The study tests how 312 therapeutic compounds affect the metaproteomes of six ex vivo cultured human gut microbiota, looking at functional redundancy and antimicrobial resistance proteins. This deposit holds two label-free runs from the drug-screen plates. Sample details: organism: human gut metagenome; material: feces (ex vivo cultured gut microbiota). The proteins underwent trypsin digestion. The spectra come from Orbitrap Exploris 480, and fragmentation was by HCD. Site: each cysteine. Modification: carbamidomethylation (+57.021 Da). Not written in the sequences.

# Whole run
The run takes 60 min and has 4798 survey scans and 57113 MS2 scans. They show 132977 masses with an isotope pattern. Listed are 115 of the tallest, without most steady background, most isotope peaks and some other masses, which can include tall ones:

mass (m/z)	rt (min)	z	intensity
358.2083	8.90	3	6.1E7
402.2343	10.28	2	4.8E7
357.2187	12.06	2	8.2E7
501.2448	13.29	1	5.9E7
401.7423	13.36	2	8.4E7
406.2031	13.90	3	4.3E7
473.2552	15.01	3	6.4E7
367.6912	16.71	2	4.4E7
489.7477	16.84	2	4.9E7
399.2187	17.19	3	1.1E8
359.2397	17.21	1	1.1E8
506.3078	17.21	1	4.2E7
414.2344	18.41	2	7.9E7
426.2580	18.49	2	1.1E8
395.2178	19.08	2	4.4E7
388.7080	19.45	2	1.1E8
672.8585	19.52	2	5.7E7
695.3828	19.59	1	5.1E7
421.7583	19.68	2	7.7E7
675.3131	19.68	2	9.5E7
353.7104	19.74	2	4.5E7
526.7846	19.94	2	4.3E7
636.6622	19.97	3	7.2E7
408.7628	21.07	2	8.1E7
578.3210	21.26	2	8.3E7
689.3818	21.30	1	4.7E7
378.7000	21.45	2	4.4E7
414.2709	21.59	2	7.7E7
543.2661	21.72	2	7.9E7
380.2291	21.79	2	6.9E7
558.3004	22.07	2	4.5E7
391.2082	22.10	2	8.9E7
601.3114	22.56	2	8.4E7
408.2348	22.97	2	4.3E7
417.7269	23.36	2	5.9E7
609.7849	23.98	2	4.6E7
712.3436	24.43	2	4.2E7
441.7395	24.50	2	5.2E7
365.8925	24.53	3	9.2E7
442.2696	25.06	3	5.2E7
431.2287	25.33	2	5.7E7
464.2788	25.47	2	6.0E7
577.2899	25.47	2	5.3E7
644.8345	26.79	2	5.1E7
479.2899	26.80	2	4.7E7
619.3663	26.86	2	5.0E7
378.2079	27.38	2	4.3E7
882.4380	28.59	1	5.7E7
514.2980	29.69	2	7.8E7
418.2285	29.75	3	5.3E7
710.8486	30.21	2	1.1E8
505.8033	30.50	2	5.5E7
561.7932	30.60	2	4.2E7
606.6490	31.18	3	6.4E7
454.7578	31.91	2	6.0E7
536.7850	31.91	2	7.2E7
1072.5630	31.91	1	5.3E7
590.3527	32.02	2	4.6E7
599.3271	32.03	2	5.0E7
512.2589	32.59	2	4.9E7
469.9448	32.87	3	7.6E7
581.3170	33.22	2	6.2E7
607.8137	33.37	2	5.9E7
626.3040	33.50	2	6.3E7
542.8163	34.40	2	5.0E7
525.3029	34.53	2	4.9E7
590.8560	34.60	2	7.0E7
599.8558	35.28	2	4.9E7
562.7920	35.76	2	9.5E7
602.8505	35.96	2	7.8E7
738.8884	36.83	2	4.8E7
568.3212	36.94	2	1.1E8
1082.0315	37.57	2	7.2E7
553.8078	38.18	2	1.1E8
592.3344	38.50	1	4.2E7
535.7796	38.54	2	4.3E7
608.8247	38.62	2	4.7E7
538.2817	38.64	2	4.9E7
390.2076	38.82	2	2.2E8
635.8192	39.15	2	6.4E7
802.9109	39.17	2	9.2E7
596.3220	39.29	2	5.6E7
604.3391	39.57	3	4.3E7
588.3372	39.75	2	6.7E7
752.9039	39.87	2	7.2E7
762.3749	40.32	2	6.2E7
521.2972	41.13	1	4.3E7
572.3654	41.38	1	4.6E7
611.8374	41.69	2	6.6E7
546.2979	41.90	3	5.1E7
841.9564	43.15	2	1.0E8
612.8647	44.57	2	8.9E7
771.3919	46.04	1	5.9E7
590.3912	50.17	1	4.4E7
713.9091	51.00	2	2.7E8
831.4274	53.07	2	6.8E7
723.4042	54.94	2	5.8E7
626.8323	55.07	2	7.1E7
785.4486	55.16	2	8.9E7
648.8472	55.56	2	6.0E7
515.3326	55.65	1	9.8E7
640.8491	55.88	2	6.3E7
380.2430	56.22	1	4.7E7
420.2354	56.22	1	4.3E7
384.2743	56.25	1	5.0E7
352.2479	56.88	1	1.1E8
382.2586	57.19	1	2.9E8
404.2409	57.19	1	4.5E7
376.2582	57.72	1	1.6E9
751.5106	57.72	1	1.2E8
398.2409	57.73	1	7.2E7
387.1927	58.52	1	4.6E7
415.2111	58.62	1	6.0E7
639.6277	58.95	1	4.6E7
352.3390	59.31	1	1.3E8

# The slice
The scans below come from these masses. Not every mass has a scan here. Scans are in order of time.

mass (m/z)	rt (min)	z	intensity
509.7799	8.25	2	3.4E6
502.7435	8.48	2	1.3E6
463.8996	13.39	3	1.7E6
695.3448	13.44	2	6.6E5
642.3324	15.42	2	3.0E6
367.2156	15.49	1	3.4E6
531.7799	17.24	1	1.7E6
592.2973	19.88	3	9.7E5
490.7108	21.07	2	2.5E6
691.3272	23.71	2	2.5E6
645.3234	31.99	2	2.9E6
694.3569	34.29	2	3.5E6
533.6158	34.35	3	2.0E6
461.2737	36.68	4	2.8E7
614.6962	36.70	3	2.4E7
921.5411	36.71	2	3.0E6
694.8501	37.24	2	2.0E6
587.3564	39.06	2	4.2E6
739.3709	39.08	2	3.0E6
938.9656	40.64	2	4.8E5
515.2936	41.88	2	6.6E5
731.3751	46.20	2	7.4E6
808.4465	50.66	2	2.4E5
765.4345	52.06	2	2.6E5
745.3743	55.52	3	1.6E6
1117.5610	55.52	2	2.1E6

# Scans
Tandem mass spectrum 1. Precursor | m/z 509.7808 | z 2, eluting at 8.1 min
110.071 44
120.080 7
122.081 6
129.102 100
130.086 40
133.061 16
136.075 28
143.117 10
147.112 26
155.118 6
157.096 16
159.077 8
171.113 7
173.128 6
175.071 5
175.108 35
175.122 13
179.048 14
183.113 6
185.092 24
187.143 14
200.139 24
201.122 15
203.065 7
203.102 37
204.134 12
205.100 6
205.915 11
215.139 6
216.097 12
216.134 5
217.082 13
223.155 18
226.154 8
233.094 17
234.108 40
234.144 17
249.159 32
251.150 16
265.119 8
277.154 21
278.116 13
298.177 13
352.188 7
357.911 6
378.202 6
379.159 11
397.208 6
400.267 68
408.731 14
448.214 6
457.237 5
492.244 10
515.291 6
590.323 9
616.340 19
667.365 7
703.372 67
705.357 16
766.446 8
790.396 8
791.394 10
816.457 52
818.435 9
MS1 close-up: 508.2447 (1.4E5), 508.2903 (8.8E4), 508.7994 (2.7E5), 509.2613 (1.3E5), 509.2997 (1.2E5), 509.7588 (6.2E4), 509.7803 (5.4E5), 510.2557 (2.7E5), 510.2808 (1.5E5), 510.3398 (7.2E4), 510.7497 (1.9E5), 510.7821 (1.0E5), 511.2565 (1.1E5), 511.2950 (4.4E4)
Best candidate: TTLSTDPKR (fairly confident)
Peak assignments: y1 at 175.122, y3 at 400.267, y4 at 515.291, y5 at 616.340, y6 at 703.372, y6++ at 352.188, y7 at 816.457, y7++ at 408.731, b2 at 203.102, b2-H2O at 185.092, b3-H2O at 298.177, a2 at 175.108

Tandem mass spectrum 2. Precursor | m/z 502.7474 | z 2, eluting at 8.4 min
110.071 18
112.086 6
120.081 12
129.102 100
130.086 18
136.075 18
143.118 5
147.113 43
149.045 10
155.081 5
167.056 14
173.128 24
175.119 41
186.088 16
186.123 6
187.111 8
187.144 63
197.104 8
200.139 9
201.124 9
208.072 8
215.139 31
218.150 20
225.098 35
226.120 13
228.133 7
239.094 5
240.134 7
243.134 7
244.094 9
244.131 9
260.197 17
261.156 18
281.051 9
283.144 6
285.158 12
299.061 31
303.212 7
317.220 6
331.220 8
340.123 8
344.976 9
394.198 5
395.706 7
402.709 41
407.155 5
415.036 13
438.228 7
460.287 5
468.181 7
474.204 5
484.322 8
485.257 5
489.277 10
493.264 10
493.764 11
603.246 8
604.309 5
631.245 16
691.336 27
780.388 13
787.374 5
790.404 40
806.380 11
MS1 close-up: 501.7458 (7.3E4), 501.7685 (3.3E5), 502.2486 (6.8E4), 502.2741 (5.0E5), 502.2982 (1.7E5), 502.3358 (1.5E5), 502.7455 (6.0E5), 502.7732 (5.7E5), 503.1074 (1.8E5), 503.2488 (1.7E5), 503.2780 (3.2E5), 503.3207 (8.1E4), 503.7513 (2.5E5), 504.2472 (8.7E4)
Best candidate: SHDAGYINK (fairly confident)
Peak assignments: y1 at 147.113, y2 at 261.156, y7 at 780.388, b2 at 225.098, b3 at 340.123, b5 at 468.181, b6 at 631.245, y1-H2O at 129.102, y1-NH3 at 130.086, y2-NH3 at 244.131, a2 at 197.104, DAG internal at 244.094, DAGY internal at 407.155, immonium H at 110.071, immonium Y at 136.075

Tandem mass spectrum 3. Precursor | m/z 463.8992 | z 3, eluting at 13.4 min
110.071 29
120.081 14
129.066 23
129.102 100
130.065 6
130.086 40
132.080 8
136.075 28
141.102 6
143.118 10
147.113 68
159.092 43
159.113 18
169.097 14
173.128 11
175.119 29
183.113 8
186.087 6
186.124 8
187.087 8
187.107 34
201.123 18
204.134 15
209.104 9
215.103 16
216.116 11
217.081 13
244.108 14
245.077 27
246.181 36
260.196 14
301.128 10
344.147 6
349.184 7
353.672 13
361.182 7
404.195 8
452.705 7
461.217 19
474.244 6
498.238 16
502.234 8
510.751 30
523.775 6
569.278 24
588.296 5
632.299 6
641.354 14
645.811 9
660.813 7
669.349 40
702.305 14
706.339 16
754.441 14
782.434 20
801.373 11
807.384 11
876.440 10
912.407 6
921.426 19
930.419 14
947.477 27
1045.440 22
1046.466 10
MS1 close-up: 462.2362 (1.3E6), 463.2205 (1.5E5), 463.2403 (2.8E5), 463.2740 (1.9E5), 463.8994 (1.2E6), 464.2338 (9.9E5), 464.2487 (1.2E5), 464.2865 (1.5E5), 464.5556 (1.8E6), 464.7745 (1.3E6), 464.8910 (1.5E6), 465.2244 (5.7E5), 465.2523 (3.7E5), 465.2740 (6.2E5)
Best candidate: VDEVAEERTDVK (confident)
Peak assignments: y1 at 147.113, y2 at 246.181, y7 at 876.440, y8 at 947.477, y8++ at 474.244, y9++ at 523.775, y10++ at 588.296, y11++ at 645.811, b2 at 215.103, b3 at 344.147, y1-H2O at 129.102, y1-NH3 at 130.086, a2 at 187.107

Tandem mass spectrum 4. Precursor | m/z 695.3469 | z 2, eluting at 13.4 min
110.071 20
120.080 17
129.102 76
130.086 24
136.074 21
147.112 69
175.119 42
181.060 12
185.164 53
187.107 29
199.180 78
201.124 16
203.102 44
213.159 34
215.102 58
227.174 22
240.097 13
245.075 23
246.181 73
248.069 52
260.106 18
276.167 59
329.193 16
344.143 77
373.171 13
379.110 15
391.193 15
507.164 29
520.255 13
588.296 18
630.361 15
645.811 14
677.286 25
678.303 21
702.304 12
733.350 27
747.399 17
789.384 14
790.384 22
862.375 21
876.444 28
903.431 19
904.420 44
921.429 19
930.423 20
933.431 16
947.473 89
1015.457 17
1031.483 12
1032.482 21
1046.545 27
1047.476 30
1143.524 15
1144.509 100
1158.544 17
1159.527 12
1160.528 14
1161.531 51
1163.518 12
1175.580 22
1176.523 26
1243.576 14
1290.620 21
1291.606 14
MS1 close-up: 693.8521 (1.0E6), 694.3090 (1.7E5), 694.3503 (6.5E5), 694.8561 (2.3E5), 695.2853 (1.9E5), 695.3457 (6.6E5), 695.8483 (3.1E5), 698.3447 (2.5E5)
Same neutral mass as scan 3, at another charge and at about the same time. Recurring here: that scan's b2, b3, y1, y2, y7, y8, y10++ and y11++.
Best candidate: VDEVAEERTDVK (confident)
Peak assignments: y1 at 147.112, y2 at 246.181, y6 at 747.399, y7 at 876.444, y8 at 947.473, y9 at 1046.545, y10 at 1175.580, y10++ at 588.296, y11 at 1290.620, y11++ at 645.811, b2 at 215.102, b3 at 344.143, b10 at 1144.509, b11 at 1243.576, y1-H2O at 129.102, y1-NH3 at 130.086, a2 at 187.107

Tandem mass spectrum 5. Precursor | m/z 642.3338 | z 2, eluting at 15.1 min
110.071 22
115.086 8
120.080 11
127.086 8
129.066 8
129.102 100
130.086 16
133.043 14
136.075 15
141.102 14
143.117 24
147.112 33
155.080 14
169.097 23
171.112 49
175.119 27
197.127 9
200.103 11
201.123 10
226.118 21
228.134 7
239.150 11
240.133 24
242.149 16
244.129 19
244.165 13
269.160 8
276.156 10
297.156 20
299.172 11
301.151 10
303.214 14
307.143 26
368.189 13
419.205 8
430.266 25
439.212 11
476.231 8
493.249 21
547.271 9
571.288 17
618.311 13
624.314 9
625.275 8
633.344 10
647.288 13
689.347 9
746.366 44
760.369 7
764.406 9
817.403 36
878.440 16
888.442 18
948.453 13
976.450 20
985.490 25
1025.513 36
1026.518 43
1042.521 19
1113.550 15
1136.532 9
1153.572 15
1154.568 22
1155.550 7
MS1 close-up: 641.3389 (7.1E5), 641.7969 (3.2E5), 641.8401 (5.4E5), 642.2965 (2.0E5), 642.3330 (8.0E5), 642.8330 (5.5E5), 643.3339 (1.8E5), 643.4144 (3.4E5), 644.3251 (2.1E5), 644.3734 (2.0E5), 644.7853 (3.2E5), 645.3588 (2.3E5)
Best candidate: VAAGPAAGAAAAEEK (confident)
Peak assignments: y1 at 147.112, y2 at 276.156, y4 at 476.231, y5 at 547.271, y6 at 618.311, y7 at 689.347, y8 at 746.366, y9 at 817.403, y10 at 888.442, y11 at 985.490, y11++ at 493.249, y12 at 1042.521, y13 at 1113.550, b2 at 171.112, b3 at 242.149, b4 at 299.172, y1-H2O at 129.102, y1-NH3 at 130.086, a2 at 143.117, AAG internal at 200.103, AGP internal at 226.118, PAA internal at 240.133, AAGP internal at 297.156, PAAGA internal at 368.189

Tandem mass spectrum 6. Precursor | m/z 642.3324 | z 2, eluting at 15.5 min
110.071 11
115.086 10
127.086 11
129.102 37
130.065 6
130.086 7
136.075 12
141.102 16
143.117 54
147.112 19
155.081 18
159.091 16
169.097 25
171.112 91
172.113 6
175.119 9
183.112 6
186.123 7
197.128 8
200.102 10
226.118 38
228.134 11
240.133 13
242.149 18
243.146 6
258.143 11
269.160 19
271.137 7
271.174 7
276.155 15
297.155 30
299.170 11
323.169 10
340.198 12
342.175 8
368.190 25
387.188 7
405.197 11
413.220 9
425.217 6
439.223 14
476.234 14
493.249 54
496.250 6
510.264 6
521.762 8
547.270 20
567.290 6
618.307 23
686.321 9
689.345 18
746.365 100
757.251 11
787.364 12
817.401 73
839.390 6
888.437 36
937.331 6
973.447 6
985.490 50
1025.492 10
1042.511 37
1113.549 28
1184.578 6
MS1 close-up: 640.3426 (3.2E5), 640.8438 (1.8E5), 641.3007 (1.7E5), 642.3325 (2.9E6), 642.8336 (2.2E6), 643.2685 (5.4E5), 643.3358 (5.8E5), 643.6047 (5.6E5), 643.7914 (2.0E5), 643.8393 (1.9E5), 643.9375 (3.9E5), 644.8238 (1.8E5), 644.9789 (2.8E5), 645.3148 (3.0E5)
The same precursor as scan 5 and at about the same time. Shared peaks include scan 5's y7, y8, y9, y10, y11, y11++, y12 and y13.
Best candidate: VAAGPAAGAAAAEEK (confident)
Peak assignments: y1 at 147.112, y2 at 276.155, y3 at 405.197, y4 at 476.234, y5 at 547.270, y6 at 618.307, y7 at 689.345, y8 at 746.365, y9 at 817.401, y10 at 888.437, y11 at 985.490, y11++ at 493.249, y12 at 1042.511, y12++ at 521.762, y13 at 1113.549, y14 at 1184.578, b2 at 171.112, b3 at 242.149, b4 at 299.170, y1-H2O at 129.102, y1-NH3 at 130.086, y2-H2O at 258.143, y3-H2O at 387.188, y12-NH3 at 1025.492, a2 at 143.117, a4 at 271.174, GP-CO internal at 127.086, PA-CO internal at 141.102, GP internal at 155.081, PA internal at 169.097, AAG internal at 200.102, AGP internal at 226.118, PAA internal at 240.133, AAGA internal at 271.137, AAGP internal at 297.155, PAAGA internal at 368.190, b2 iso1 at 172.113

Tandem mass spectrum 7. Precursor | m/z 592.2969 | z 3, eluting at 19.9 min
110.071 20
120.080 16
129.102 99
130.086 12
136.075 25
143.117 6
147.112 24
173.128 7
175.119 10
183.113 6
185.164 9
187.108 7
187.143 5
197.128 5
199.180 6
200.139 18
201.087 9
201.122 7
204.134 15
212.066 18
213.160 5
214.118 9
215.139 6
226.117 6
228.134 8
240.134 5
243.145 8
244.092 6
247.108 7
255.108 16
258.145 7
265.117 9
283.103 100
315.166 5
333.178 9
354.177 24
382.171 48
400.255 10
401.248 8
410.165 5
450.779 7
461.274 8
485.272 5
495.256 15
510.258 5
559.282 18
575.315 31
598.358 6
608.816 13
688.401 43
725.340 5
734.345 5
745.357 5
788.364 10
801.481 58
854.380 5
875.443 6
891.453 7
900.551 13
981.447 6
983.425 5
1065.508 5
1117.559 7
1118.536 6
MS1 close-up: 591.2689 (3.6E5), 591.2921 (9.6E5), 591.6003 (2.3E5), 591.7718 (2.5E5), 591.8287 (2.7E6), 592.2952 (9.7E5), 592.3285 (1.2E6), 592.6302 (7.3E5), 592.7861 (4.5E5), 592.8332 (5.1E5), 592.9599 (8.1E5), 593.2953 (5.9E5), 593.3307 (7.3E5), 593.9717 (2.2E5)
Best candidate: ENTTIVGGAGDKDAIASR (fairly confident)
Peak assignments: y1 at 175.119, y12 at 1117.559, y13++ at 608.816, b2 at 244.092

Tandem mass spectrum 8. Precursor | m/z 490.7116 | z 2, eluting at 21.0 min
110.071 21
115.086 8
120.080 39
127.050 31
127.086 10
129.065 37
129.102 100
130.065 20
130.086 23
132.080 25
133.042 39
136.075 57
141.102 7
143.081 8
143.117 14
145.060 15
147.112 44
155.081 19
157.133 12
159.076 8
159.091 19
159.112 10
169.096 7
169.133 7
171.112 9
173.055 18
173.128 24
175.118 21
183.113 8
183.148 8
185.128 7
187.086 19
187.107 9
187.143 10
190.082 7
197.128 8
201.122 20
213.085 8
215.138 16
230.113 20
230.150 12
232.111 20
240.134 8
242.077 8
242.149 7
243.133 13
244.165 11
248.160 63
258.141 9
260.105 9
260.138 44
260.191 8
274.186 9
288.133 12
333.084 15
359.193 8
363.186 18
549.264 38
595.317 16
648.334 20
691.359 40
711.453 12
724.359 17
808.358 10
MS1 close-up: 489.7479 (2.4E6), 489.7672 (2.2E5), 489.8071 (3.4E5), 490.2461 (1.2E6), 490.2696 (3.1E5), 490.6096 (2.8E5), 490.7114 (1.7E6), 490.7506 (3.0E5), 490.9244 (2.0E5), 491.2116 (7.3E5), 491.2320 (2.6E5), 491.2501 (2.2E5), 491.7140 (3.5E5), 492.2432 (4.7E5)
Best candidate: GDCVWDTK (confident)
Peak assignments: y1 at 147.112, y2 at 248.160, y3 at 363.186, y4 at 549.264, y5 at 648.334, y6 at 808.358, b2 at 173.055, b3 at 333.084, y1-H2O at 129.102, y1-NH3 at 130.086, y2-H2O at 230.150, a2 at 145.060, immonium C(cam) at 133.042, immonium W at 159.091

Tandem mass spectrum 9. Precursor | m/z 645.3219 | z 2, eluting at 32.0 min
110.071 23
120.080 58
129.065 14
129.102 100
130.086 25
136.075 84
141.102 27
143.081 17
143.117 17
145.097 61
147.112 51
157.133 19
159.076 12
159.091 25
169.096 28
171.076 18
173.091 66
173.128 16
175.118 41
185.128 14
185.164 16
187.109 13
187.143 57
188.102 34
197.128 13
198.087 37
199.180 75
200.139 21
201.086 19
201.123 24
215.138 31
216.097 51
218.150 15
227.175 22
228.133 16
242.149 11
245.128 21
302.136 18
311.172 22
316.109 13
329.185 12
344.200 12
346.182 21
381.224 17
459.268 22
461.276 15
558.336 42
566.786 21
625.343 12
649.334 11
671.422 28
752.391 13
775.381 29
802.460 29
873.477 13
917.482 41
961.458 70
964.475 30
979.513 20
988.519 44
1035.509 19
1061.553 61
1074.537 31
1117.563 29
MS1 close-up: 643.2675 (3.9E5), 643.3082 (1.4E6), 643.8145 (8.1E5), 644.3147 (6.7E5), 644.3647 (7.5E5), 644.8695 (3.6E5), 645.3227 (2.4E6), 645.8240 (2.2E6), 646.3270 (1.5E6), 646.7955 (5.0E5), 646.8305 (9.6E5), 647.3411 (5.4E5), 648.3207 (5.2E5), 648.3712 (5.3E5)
Best candidate: TAEADMIVLGNR (fairly confident)
Peak assignments: y1 at 175.118, y3 at 346.182, y4 at 459.268, y5 at 558.336, y6 at 671.422, y7 at 802.460, y8 at 917.482, y9 at 988.519, y10 at 1117.563, b2 at 173.091, b3 at 302.136, a2 at 145.097, MIV internal at 344.200

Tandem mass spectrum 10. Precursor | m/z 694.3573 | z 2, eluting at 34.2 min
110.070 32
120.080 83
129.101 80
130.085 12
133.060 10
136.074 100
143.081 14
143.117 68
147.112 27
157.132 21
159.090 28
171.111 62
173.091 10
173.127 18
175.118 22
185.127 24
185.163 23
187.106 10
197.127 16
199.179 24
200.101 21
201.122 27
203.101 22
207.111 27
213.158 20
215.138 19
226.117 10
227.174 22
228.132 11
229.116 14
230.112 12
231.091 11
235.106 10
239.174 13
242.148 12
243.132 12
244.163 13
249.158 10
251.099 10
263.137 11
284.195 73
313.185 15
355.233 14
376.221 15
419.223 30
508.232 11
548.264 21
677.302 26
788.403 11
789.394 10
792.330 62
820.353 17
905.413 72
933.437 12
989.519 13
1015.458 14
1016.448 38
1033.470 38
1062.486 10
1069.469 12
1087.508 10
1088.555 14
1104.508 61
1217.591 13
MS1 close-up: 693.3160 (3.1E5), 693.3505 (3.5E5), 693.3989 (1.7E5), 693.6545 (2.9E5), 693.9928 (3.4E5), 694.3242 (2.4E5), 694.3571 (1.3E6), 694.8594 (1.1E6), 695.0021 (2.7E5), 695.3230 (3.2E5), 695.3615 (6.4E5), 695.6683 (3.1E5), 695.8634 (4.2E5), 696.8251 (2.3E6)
Best candidate: GLLAQLDEEGNTK (confident)
Peak assignments: y1 at 147.112, y4 at 419.223, y5 at 548.264, y6 at 677.302, y7 at 792.330, y8 at 905.413, y9 at 1033.470, y10 at 1104.508, y11 at 1217.591, b2 at 171.111, b3 at 284.195, b4 at 355.233, y1-H2O at 129.101, y1-NH3 at 130.085, y9-H2O at 1015.458, y9-NH3 at 1016.448, y9-H2O++ at 508.232, a2 at 143.117, LA-CO internal at 157.132, LA internal at 185.127, LL-CO internal at 199.179, AQ internal at 200.101, LD-CO internal at 201.122, LL internal at 227.174, LD internal at 229.116, QL internal at 242.148, LAQ internal at 313.185

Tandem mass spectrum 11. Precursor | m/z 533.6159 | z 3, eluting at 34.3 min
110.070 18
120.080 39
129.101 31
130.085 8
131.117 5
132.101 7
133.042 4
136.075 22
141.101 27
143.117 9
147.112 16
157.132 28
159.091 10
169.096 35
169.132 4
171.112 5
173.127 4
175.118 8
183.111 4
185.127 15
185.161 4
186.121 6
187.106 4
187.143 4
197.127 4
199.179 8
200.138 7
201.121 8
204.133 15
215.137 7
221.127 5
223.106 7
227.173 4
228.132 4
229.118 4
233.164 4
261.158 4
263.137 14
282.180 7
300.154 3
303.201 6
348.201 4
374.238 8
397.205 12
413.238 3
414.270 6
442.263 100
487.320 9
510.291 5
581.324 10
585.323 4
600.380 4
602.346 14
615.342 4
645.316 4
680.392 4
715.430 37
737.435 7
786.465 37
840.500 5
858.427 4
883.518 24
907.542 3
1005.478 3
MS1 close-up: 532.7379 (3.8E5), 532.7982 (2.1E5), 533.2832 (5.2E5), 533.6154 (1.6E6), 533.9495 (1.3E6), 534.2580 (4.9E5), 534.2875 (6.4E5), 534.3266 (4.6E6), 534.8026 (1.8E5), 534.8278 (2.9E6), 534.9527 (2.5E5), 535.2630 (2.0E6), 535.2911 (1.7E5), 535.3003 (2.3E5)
Best candidate: ICGVCTGIHALAAVR with an M+1 precursor (tentative)
Peak assignments: y1 at 175.118, y6 at 600.380, y7 at 737.435, y9 at 907.542, immonium H at 110.070, immonium C(cam) at 133.042

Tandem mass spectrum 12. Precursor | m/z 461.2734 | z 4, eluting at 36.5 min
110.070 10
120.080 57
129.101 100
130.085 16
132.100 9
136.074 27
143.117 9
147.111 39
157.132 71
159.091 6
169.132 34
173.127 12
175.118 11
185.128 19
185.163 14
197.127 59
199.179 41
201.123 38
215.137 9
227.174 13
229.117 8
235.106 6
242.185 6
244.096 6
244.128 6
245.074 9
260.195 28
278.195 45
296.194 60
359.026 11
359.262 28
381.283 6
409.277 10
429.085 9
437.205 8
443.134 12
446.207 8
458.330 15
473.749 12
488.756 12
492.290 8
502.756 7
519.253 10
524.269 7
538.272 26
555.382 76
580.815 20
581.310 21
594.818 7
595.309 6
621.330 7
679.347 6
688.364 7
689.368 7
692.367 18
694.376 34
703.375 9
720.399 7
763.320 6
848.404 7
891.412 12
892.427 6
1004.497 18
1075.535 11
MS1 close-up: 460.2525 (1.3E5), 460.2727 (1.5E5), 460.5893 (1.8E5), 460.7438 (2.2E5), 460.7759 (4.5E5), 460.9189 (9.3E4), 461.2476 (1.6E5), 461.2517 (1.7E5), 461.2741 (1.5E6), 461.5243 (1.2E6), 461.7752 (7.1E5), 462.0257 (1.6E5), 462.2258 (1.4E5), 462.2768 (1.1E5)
Best candidate: AIKDGAFKDEIVPVVIK (confident)
Peak assignments: y1 at 147.111, y2 at 260.195, y3 at 359.262, y4 at 458.330, y5 at 555.382, y5++ at 278.195, b2 at 185.128, b7 at 703.375, b9++ at 473.749, b10 at 1075.535, b10++ at 538.272, b11++ at 594.818, y1-H2O at 129.101, y1-NH3 at 130.085, y2-H2O at 242.185, b3-NH3 at 296.194, a2 at 157.132, VP-CO internal at 169.132, VP internal at 197.127, KD internal at 244.128, DE internal at 245.074, IVPV internal at 409.277, immonium F at 120.080

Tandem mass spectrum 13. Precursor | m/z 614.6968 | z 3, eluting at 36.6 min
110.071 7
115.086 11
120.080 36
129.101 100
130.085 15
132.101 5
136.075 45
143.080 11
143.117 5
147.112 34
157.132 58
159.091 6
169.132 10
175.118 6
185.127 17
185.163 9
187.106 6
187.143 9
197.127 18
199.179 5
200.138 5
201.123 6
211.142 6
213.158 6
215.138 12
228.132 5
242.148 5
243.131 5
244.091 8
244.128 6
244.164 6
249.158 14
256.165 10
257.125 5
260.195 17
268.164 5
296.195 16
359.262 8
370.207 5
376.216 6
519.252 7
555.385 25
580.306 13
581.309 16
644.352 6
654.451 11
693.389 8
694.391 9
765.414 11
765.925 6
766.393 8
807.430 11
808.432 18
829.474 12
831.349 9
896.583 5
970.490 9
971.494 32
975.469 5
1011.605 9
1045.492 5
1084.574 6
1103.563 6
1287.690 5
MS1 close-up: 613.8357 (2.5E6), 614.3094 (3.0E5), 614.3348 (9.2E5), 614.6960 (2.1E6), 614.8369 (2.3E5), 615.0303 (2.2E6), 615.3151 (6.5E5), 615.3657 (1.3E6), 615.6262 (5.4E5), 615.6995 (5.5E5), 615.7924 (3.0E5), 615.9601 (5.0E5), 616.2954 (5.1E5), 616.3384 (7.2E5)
The same neutral mass as scan 12, at another charge and at about the same time. Recurring here: scan 12's b2, y1, y2, y3 and y5.
Best candidate: AIKDGAFKDEIVPVVIK (confident)
Peak assignments: y1 at 147.112, y2 at 260.195, y3 at 359.262, y5 at 555.385, y6 at 654.451, y8 at 896.583, y9 at 1011.605, y15++ at 829.474, b2 at 185.127, b12 at 1287.690, b12++ at 644.352, y1-H2O at 129.101, y1-NH3 at 130.085, b3-NH3 at 296.195, a2 at 157.132, DGA internal at 244.091, immonium F at 120.080

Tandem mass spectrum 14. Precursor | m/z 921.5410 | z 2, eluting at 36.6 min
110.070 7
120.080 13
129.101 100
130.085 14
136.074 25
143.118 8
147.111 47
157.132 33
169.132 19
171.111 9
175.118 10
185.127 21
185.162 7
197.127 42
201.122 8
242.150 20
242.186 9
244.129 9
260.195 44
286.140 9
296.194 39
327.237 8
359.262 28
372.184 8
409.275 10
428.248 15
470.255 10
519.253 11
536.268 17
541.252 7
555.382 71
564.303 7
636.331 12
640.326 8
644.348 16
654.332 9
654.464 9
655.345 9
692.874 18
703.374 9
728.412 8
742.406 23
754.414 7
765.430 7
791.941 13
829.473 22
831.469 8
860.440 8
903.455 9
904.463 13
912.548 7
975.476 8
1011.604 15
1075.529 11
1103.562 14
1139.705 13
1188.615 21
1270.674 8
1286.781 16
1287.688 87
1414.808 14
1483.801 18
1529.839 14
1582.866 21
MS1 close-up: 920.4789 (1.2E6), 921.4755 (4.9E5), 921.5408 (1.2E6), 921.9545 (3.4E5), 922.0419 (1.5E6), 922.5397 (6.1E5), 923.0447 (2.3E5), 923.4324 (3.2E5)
The same neutral mass as scan 13, at another charge and at about the same time. The peaks in common include that scan's b12, b12++, y1, y2, y3, y5, y9 and y15++.
Best candidate: AIKDGAFKDEIVPVVIK (confident)
Peak assignments: y1 at 147.111, y2 at 260.195, y3 at 359.262, y5 at 555.382, y9 at 1011.604, y10 at 1139.705, y11 at 1286.781, y13 at 1414.808, y14 at 1529.839, y14++ at 765.430, y15++ at 829.473, b2 at 185.127, b4 at 428.248, b7 at 703.374, b8 at 831.469, b10 at 1075.529, b11 at 1188.615, b12 at 1287.688, b12++ at 644.348, b13++ at 692.874, b14 at 1483.801, b14++ at 742.406, b15 at 1582.866, b15++ at 791.941, y1-H2O at 129.101, y1-NH3 at 130.085, y2-H2O at 242.186, b3-NH3 at 296.194, b12-NH3 at 1270.674, a2 at 157.132, VP-CO internal at 169.132, VP internal at 197.127, KD internal at 244.129, KDGA internal at 372.184, IVPV internal at 409.275, immonium F at 120.080

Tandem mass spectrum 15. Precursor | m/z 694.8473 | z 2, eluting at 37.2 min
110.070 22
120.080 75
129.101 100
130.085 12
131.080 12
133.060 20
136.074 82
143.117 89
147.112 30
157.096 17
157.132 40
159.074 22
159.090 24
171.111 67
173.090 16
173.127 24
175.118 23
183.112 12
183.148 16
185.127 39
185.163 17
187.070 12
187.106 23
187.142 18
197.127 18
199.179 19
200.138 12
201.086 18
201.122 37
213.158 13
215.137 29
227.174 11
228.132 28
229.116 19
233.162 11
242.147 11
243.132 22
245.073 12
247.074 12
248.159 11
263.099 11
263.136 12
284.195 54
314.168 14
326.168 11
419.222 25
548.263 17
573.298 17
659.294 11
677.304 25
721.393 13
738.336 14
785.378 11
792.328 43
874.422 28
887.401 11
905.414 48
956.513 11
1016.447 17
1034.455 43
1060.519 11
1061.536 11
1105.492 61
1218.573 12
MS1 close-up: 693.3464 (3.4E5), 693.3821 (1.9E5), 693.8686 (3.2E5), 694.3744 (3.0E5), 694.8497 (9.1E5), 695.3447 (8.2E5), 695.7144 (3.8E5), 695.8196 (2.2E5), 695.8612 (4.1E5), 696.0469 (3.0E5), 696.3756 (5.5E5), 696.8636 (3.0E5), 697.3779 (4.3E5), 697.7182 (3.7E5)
Relative to scan 10, the neutral mass is about 0.98 Da heavier. Shared peaks include scan 10's b2, b3, y1, y4, y5, y6, y7 and y8. Shifted by that mass: that scan's y9 to 1034.455, y10 to 1105.492, y11 to 1218.573.
Best candidate: GLLAQ(+0.98)LDEEGNTK (confident)
Peak assignments: y1 at 147.112, y2 at 248.159, y4 at 419.222, y5 at 548.263, y6 at 677.304, y7 at 792.328, y8 at 905.414, y9 at 1034.455, y10 at 1105.492, y11 at 1218.573, b2 at 171.111, b3 at 284.195, y1-H2O at 129.101, y1-NH3 at 130.085, y6-H2O at 659.294, y8-H2O at 887.401, y9-H2O at 1016.447, a2 at 143.117, LAQ(+0.98) internal at 314.168

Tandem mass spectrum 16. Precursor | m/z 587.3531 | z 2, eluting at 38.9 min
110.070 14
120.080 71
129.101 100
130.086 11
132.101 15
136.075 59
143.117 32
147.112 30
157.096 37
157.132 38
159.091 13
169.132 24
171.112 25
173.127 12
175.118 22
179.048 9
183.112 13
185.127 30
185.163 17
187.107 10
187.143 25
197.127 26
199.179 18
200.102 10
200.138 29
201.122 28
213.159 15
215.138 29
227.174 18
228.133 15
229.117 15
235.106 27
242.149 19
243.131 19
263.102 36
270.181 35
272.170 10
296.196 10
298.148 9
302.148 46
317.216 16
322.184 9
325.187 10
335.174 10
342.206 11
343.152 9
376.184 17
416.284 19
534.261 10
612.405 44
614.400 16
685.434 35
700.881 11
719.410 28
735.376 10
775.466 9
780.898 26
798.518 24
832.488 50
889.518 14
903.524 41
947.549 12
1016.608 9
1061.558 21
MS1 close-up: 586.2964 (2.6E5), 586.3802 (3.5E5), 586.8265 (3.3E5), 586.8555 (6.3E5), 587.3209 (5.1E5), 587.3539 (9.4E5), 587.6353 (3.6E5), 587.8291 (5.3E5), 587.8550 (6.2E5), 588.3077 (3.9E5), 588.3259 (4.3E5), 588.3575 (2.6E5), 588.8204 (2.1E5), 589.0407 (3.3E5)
Best candidate: GVLAGYPVVGLK with an M+1 precursor (fairly confident)
Peak assignments: y1 at 147.112, y3 at 317.216, y4 at 416.284, y6 at 612.405, y7 at 775.466, y8 at 832.488, y9 at 903.524, y10 at 1016.608, b2 at 157.096, b3 at 270.181, y1-NH3 at 130.086, a2 at 129.101, LAG internal at 242.149, PVV internal at 296.196, immonium Y at 136.075

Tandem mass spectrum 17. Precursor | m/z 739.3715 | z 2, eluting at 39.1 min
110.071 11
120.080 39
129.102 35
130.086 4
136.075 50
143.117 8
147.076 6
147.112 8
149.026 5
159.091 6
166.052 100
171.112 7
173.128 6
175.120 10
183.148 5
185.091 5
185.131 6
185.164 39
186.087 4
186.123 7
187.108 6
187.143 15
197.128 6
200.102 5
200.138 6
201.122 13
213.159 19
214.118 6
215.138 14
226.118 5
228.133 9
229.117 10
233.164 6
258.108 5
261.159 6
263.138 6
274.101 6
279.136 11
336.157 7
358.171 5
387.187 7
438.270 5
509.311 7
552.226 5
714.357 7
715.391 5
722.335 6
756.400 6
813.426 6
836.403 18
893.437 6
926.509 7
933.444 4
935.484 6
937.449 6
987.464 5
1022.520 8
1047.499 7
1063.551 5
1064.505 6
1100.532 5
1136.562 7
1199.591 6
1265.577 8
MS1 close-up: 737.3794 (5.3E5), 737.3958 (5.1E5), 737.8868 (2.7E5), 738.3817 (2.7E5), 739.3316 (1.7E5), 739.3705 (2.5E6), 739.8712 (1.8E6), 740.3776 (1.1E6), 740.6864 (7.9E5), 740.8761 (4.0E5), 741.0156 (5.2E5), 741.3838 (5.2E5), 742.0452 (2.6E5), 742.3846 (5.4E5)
Best candidate: VLNDKWGITDGLM(+15.99) (confident)
Peak assignments: y1 at 166.052, y2 at 279.136, y3 at 336.157, y5 at 552.226, y7 at 722.335, y11 at 1265.577, b2 at 213.159, b6 at 756.400, b7 at 813.426, b8 at 926.509, b11 at 1199.591, y2-CH4SO at 215.138, y4-CH4SO at 387.187, a2 at 185.164, TDG internal at 274.101, NDK internal at 358.171, immonium W at 159.091

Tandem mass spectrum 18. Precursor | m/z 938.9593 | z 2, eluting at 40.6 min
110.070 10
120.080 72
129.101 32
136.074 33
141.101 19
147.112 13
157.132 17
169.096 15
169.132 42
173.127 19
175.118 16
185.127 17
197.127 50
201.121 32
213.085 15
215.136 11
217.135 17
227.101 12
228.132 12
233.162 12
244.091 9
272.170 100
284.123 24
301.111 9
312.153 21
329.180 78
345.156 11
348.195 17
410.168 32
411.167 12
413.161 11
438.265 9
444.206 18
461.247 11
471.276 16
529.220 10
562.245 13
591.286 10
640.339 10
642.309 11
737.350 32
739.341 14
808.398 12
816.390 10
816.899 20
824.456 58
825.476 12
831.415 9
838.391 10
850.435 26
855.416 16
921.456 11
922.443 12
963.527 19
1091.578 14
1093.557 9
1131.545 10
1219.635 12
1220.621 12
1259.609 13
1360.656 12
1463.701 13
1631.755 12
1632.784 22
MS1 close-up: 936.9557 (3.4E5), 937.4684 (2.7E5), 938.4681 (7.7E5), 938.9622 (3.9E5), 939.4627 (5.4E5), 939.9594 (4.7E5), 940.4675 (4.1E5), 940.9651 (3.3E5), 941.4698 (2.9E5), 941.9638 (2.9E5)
Best candidate: LMPADEQ(+0.98)QLLFENTAR (tentative); else LMPADEQQLLFENTAR with an M+1 precursor (doubtful)
A deamidated peptide is hard to tell from a heavier isotope of the unmodified one.
Peak assignments for the first candidate: y1 at 175.118, y4 at 461.247, y6 at 737.350, y7 at 850.435, y8 at 963.527, y9 at 1091.578, y10 at 1220.621, y14 at 1632.784, y14++ at 816.899, b14 at 1631.755, a2 at 217.135, PAD internal at 284.123, immonium F at 120.080

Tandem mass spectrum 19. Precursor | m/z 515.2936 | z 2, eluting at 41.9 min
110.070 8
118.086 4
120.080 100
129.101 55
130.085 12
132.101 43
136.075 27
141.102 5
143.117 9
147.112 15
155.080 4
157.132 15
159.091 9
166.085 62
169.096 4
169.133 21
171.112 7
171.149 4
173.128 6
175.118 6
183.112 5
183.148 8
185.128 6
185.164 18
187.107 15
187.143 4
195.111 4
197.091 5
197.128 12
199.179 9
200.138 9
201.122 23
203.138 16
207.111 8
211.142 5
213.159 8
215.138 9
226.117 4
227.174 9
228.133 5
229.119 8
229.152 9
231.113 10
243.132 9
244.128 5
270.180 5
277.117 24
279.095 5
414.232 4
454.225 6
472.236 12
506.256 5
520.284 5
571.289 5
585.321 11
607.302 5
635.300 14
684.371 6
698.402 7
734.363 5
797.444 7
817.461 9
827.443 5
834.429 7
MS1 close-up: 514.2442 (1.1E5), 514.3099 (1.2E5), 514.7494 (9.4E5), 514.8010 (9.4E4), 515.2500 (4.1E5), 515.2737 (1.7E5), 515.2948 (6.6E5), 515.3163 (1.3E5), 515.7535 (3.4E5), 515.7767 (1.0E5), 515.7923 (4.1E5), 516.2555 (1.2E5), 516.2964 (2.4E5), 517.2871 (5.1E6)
Best candidate: DVKLEIEAI (tentative)
Peak assignments: y1 at 132.101, y2 at 203.138, b5 at 585.321, b6 at 698.402, b7 at 827.443, b7++ at 414.232, y2-H2O at 185.128, b2-H2O at 197.091, a2 at 187.107

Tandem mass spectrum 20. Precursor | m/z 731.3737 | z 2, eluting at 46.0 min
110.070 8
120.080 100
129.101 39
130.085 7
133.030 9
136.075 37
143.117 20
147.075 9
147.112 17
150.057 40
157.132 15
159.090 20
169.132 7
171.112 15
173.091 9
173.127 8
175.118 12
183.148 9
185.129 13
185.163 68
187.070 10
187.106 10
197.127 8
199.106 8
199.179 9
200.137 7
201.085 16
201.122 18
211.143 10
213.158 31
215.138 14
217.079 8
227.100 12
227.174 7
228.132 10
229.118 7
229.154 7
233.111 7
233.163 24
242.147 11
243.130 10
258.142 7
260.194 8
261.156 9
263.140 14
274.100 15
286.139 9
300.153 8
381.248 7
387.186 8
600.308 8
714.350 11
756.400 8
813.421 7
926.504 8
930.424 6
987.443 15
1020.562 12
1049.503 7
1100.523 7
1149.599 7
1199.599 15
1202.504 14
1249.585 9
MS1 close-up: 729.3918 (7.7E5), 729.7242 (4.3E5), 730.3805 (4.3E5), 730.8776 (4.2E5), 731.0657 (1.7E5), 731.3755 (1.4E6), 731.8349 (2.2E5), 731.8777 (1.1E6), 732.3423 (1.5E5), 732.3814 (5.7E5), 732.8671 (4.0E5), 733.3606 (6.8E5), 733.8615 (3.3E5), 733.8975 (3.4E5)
Relative to scan 17, this peptide measures about 16.00 Da lighter. Shared peaks include scan 17's b2, b6, b7, b8 and b11. Moved by the same mass: that scan's y1 to 150.057, y2 to 263.140, y11 to 1249.585.
Best candidate: VLNDKWGITDGLM (confident)
Peak assignments: y1 at 150.057, y2 at 263.140, y11 at 1249.585, b2 at 213.158, b6 at 756.400, b7 at 813.421, b8 at 926.504, b11 at 1199.599, b11++ at 600.308, a2 at 185.163, TDG internal at 274.100, DGL internal at 286.139, GITD internal at 387.186, immonium W at 159.090

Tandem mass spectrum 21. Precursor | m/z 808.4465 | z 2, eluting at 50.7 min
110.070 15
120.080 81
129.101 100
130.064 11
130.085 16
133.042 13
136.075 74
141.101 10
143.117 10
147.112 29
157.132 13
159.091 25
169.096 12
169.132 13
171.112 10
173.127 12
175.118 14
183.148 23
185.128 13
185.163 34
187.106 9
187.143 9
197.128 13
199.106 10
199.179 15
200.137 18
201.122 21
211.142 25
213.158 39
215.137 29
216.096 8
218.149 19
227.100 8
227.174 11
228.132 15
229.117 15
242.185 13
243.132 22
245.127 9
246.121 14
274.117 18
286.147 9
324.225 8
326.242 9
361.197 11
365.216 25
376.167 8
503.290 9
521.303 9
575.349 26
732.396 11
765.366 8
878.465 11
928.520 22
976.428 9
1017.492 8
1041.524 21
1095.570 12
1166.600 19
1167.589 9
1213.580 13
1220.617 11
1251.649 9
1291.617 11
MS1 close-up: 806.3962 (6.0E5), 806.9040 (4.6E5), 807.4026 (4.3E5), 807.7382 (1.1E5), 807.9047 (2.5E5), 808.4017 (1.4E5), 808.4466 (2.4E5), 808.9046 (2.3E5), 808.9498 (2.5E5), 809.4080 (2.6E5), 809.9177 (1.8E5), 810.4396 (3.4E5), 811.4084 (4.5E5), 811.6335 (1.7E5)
Best candidate: (-17.03)-QPLKAEDLYPIFAK (fairly confident)
Peak assignments: y1 at 147.112, y2 at 218.149, y3 at 365.216, y5 at 575.349, y9 at 1095.570, y10 at 1166.600, b5 at 521.303, b7 at 765.366, b8 at 878.465, b9 at 1041.524, b11 at 1251.649, y1-H2O at 129.101, y1-NH3 at 130.085, y2-H2O at 200.137, y2-NH3 at 201.122, b5-H2O at 503.290, immonium F at 120.080, immonium Y at 136.075
Likely interfering peptide: IVLAYEPVWAIGTGK/2 at m/z 808.96, with b2 at 213.158, b3 at 326.242, y7 at 732.396, y9 at 928.520, y11 at 1220.617

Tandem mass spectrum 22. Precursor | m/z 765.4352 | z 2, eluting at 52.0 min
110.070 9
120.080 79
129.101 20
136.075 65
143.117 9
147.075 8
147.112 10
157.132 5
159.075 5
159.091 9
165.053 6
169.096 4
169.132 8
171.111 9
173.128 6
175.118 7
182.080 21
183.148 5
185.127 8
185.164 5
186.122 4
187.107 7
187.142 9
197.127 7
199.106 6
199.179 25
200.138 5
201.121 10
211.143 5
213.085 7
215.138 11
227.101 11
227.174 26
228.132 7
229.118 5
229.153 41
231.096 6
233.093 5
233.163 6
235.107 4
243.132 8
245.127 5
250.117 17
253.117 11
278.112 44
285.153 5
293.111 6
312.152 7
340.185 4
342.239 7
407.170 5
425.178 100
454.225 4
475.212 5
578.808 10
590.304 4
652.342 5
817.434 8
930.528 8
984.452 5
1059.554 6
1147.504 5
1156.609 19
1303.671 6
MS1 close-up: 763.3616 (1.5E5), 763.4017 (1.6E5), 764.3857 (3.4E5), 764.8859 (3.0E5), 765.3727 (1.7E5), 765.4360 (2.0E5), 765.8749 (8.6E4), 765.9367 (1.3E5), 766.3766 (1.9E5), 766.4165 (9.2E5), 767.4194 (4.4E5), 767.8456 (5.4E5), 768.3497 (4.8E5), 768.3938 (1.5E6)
Best candidate: IIFPEINIDNITK (confident)
Peak assignments: y1 at 147.112, y5 at 590.304, y7 at 817.434, y8 at 930.528, y9 at 1059.554, y10 at 1156.609, y10++ at 578.808, y11 at 1303.671, y11++ at 652.342, b2 at 227.174, y1-H2O at 129.101, a2 at 199.179, PEI internal at 340.185, PEIN internal at 454.225, immonium F at 120.080

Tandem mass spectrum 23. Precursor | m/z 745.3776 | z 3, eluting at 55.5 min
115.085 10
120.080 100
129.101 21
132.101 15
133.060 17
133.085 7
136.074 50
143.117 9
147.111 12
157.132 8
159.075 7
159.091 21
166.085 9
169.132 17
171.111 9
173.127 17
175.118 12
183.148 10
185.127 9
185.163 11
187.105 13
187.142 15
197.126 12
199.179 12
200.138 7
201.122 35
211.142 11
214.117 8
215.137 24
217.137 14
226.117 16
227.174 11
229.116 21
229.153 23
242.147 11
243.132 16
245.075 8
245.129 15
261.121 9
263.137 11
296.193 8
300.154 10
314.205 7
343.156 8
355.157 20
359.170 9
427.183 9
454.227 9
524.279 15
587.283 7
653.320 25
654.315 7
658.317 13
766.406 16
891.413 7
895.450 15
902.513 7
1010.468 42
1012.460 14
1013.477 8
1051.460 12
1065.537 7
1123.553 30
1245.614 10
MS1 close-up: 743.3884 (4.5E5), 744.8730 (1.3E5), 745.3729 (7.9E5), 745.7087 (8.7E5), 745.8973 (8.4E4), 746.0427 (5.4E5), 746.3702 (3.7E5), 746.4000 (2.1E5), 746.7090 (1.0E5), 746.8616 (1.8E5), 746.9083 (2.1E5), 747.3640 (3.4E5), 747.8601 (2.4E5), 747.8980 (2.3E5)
Best candidate: LMNVEAPQEVIDELETTFR (fairly confident)
Peak assignments: y1 at 175.118, y4 at 524.279, y5 at 653.320, y6 at 766.406, y7 at 895.450, y8 at 1010.468, y9 at 1123.553, b2 at 245.129, b3 at 359.170, b5 at 587.283, b6 at 658.317, b9 at 1012.460, a2 at 217.137, VEA internal at 300.154, NVE internal at 343.156, PQE internal at 355.157, PQEV internal at 454.227, immonium F at 120.080

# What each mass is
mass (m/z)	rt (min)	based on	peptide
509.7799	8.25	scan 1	TTLSTDPKR
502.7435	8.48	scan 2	SHDAGYINK
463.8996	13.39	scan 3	VDEVAEERTDVK
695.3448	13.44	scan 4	VDEVAEERTDVK
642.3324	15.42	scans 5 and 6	VAAGPAAGAAAAEEK
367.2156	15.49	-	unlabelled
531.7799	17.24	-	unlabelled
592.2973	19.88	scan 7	ENTTIVGGAGDKDAIASR
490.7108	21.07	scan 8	GDCVWDTK
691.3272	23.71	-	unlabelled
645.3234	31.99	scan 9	TAEADMIVLGNR
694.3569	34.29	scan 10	GLLAQLDEEGNTK
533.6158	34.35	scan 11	ICGVCTGIHALAAVR with an M+1 precursor (only a guess)
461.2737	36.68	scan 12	AIKDGAFKDEIVPVVIK
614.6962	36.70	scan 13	AIKDGAFKDEIVPVVIK
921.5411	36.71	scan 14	AIKDGAFKDEIVPVVIK
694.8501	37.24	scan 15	GLLAQ(+0.98)LDEEGNTK
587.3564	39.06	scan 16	GVLAGYPVVGLK with an M+1 precursor
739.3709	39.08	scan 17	VLNDKWGITDGLM(+15.99)
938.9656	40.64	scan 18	LMPADEQ(+0.98)QLLFENTAR (only a guess)
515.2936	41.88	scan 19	DVKLEIEAI (uncertain)
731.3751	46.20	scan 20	VLNDKWGITDGLM
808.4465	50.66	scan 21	(-17.03)-QPLKAEDLYPIFAK
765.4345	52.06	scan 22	IIFPEINIDNITK
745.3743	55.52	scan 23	LMNVEAPQEVIDELETTFR
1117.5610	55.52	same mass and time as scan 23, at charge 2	LMNVEAPQEVIDELETTFR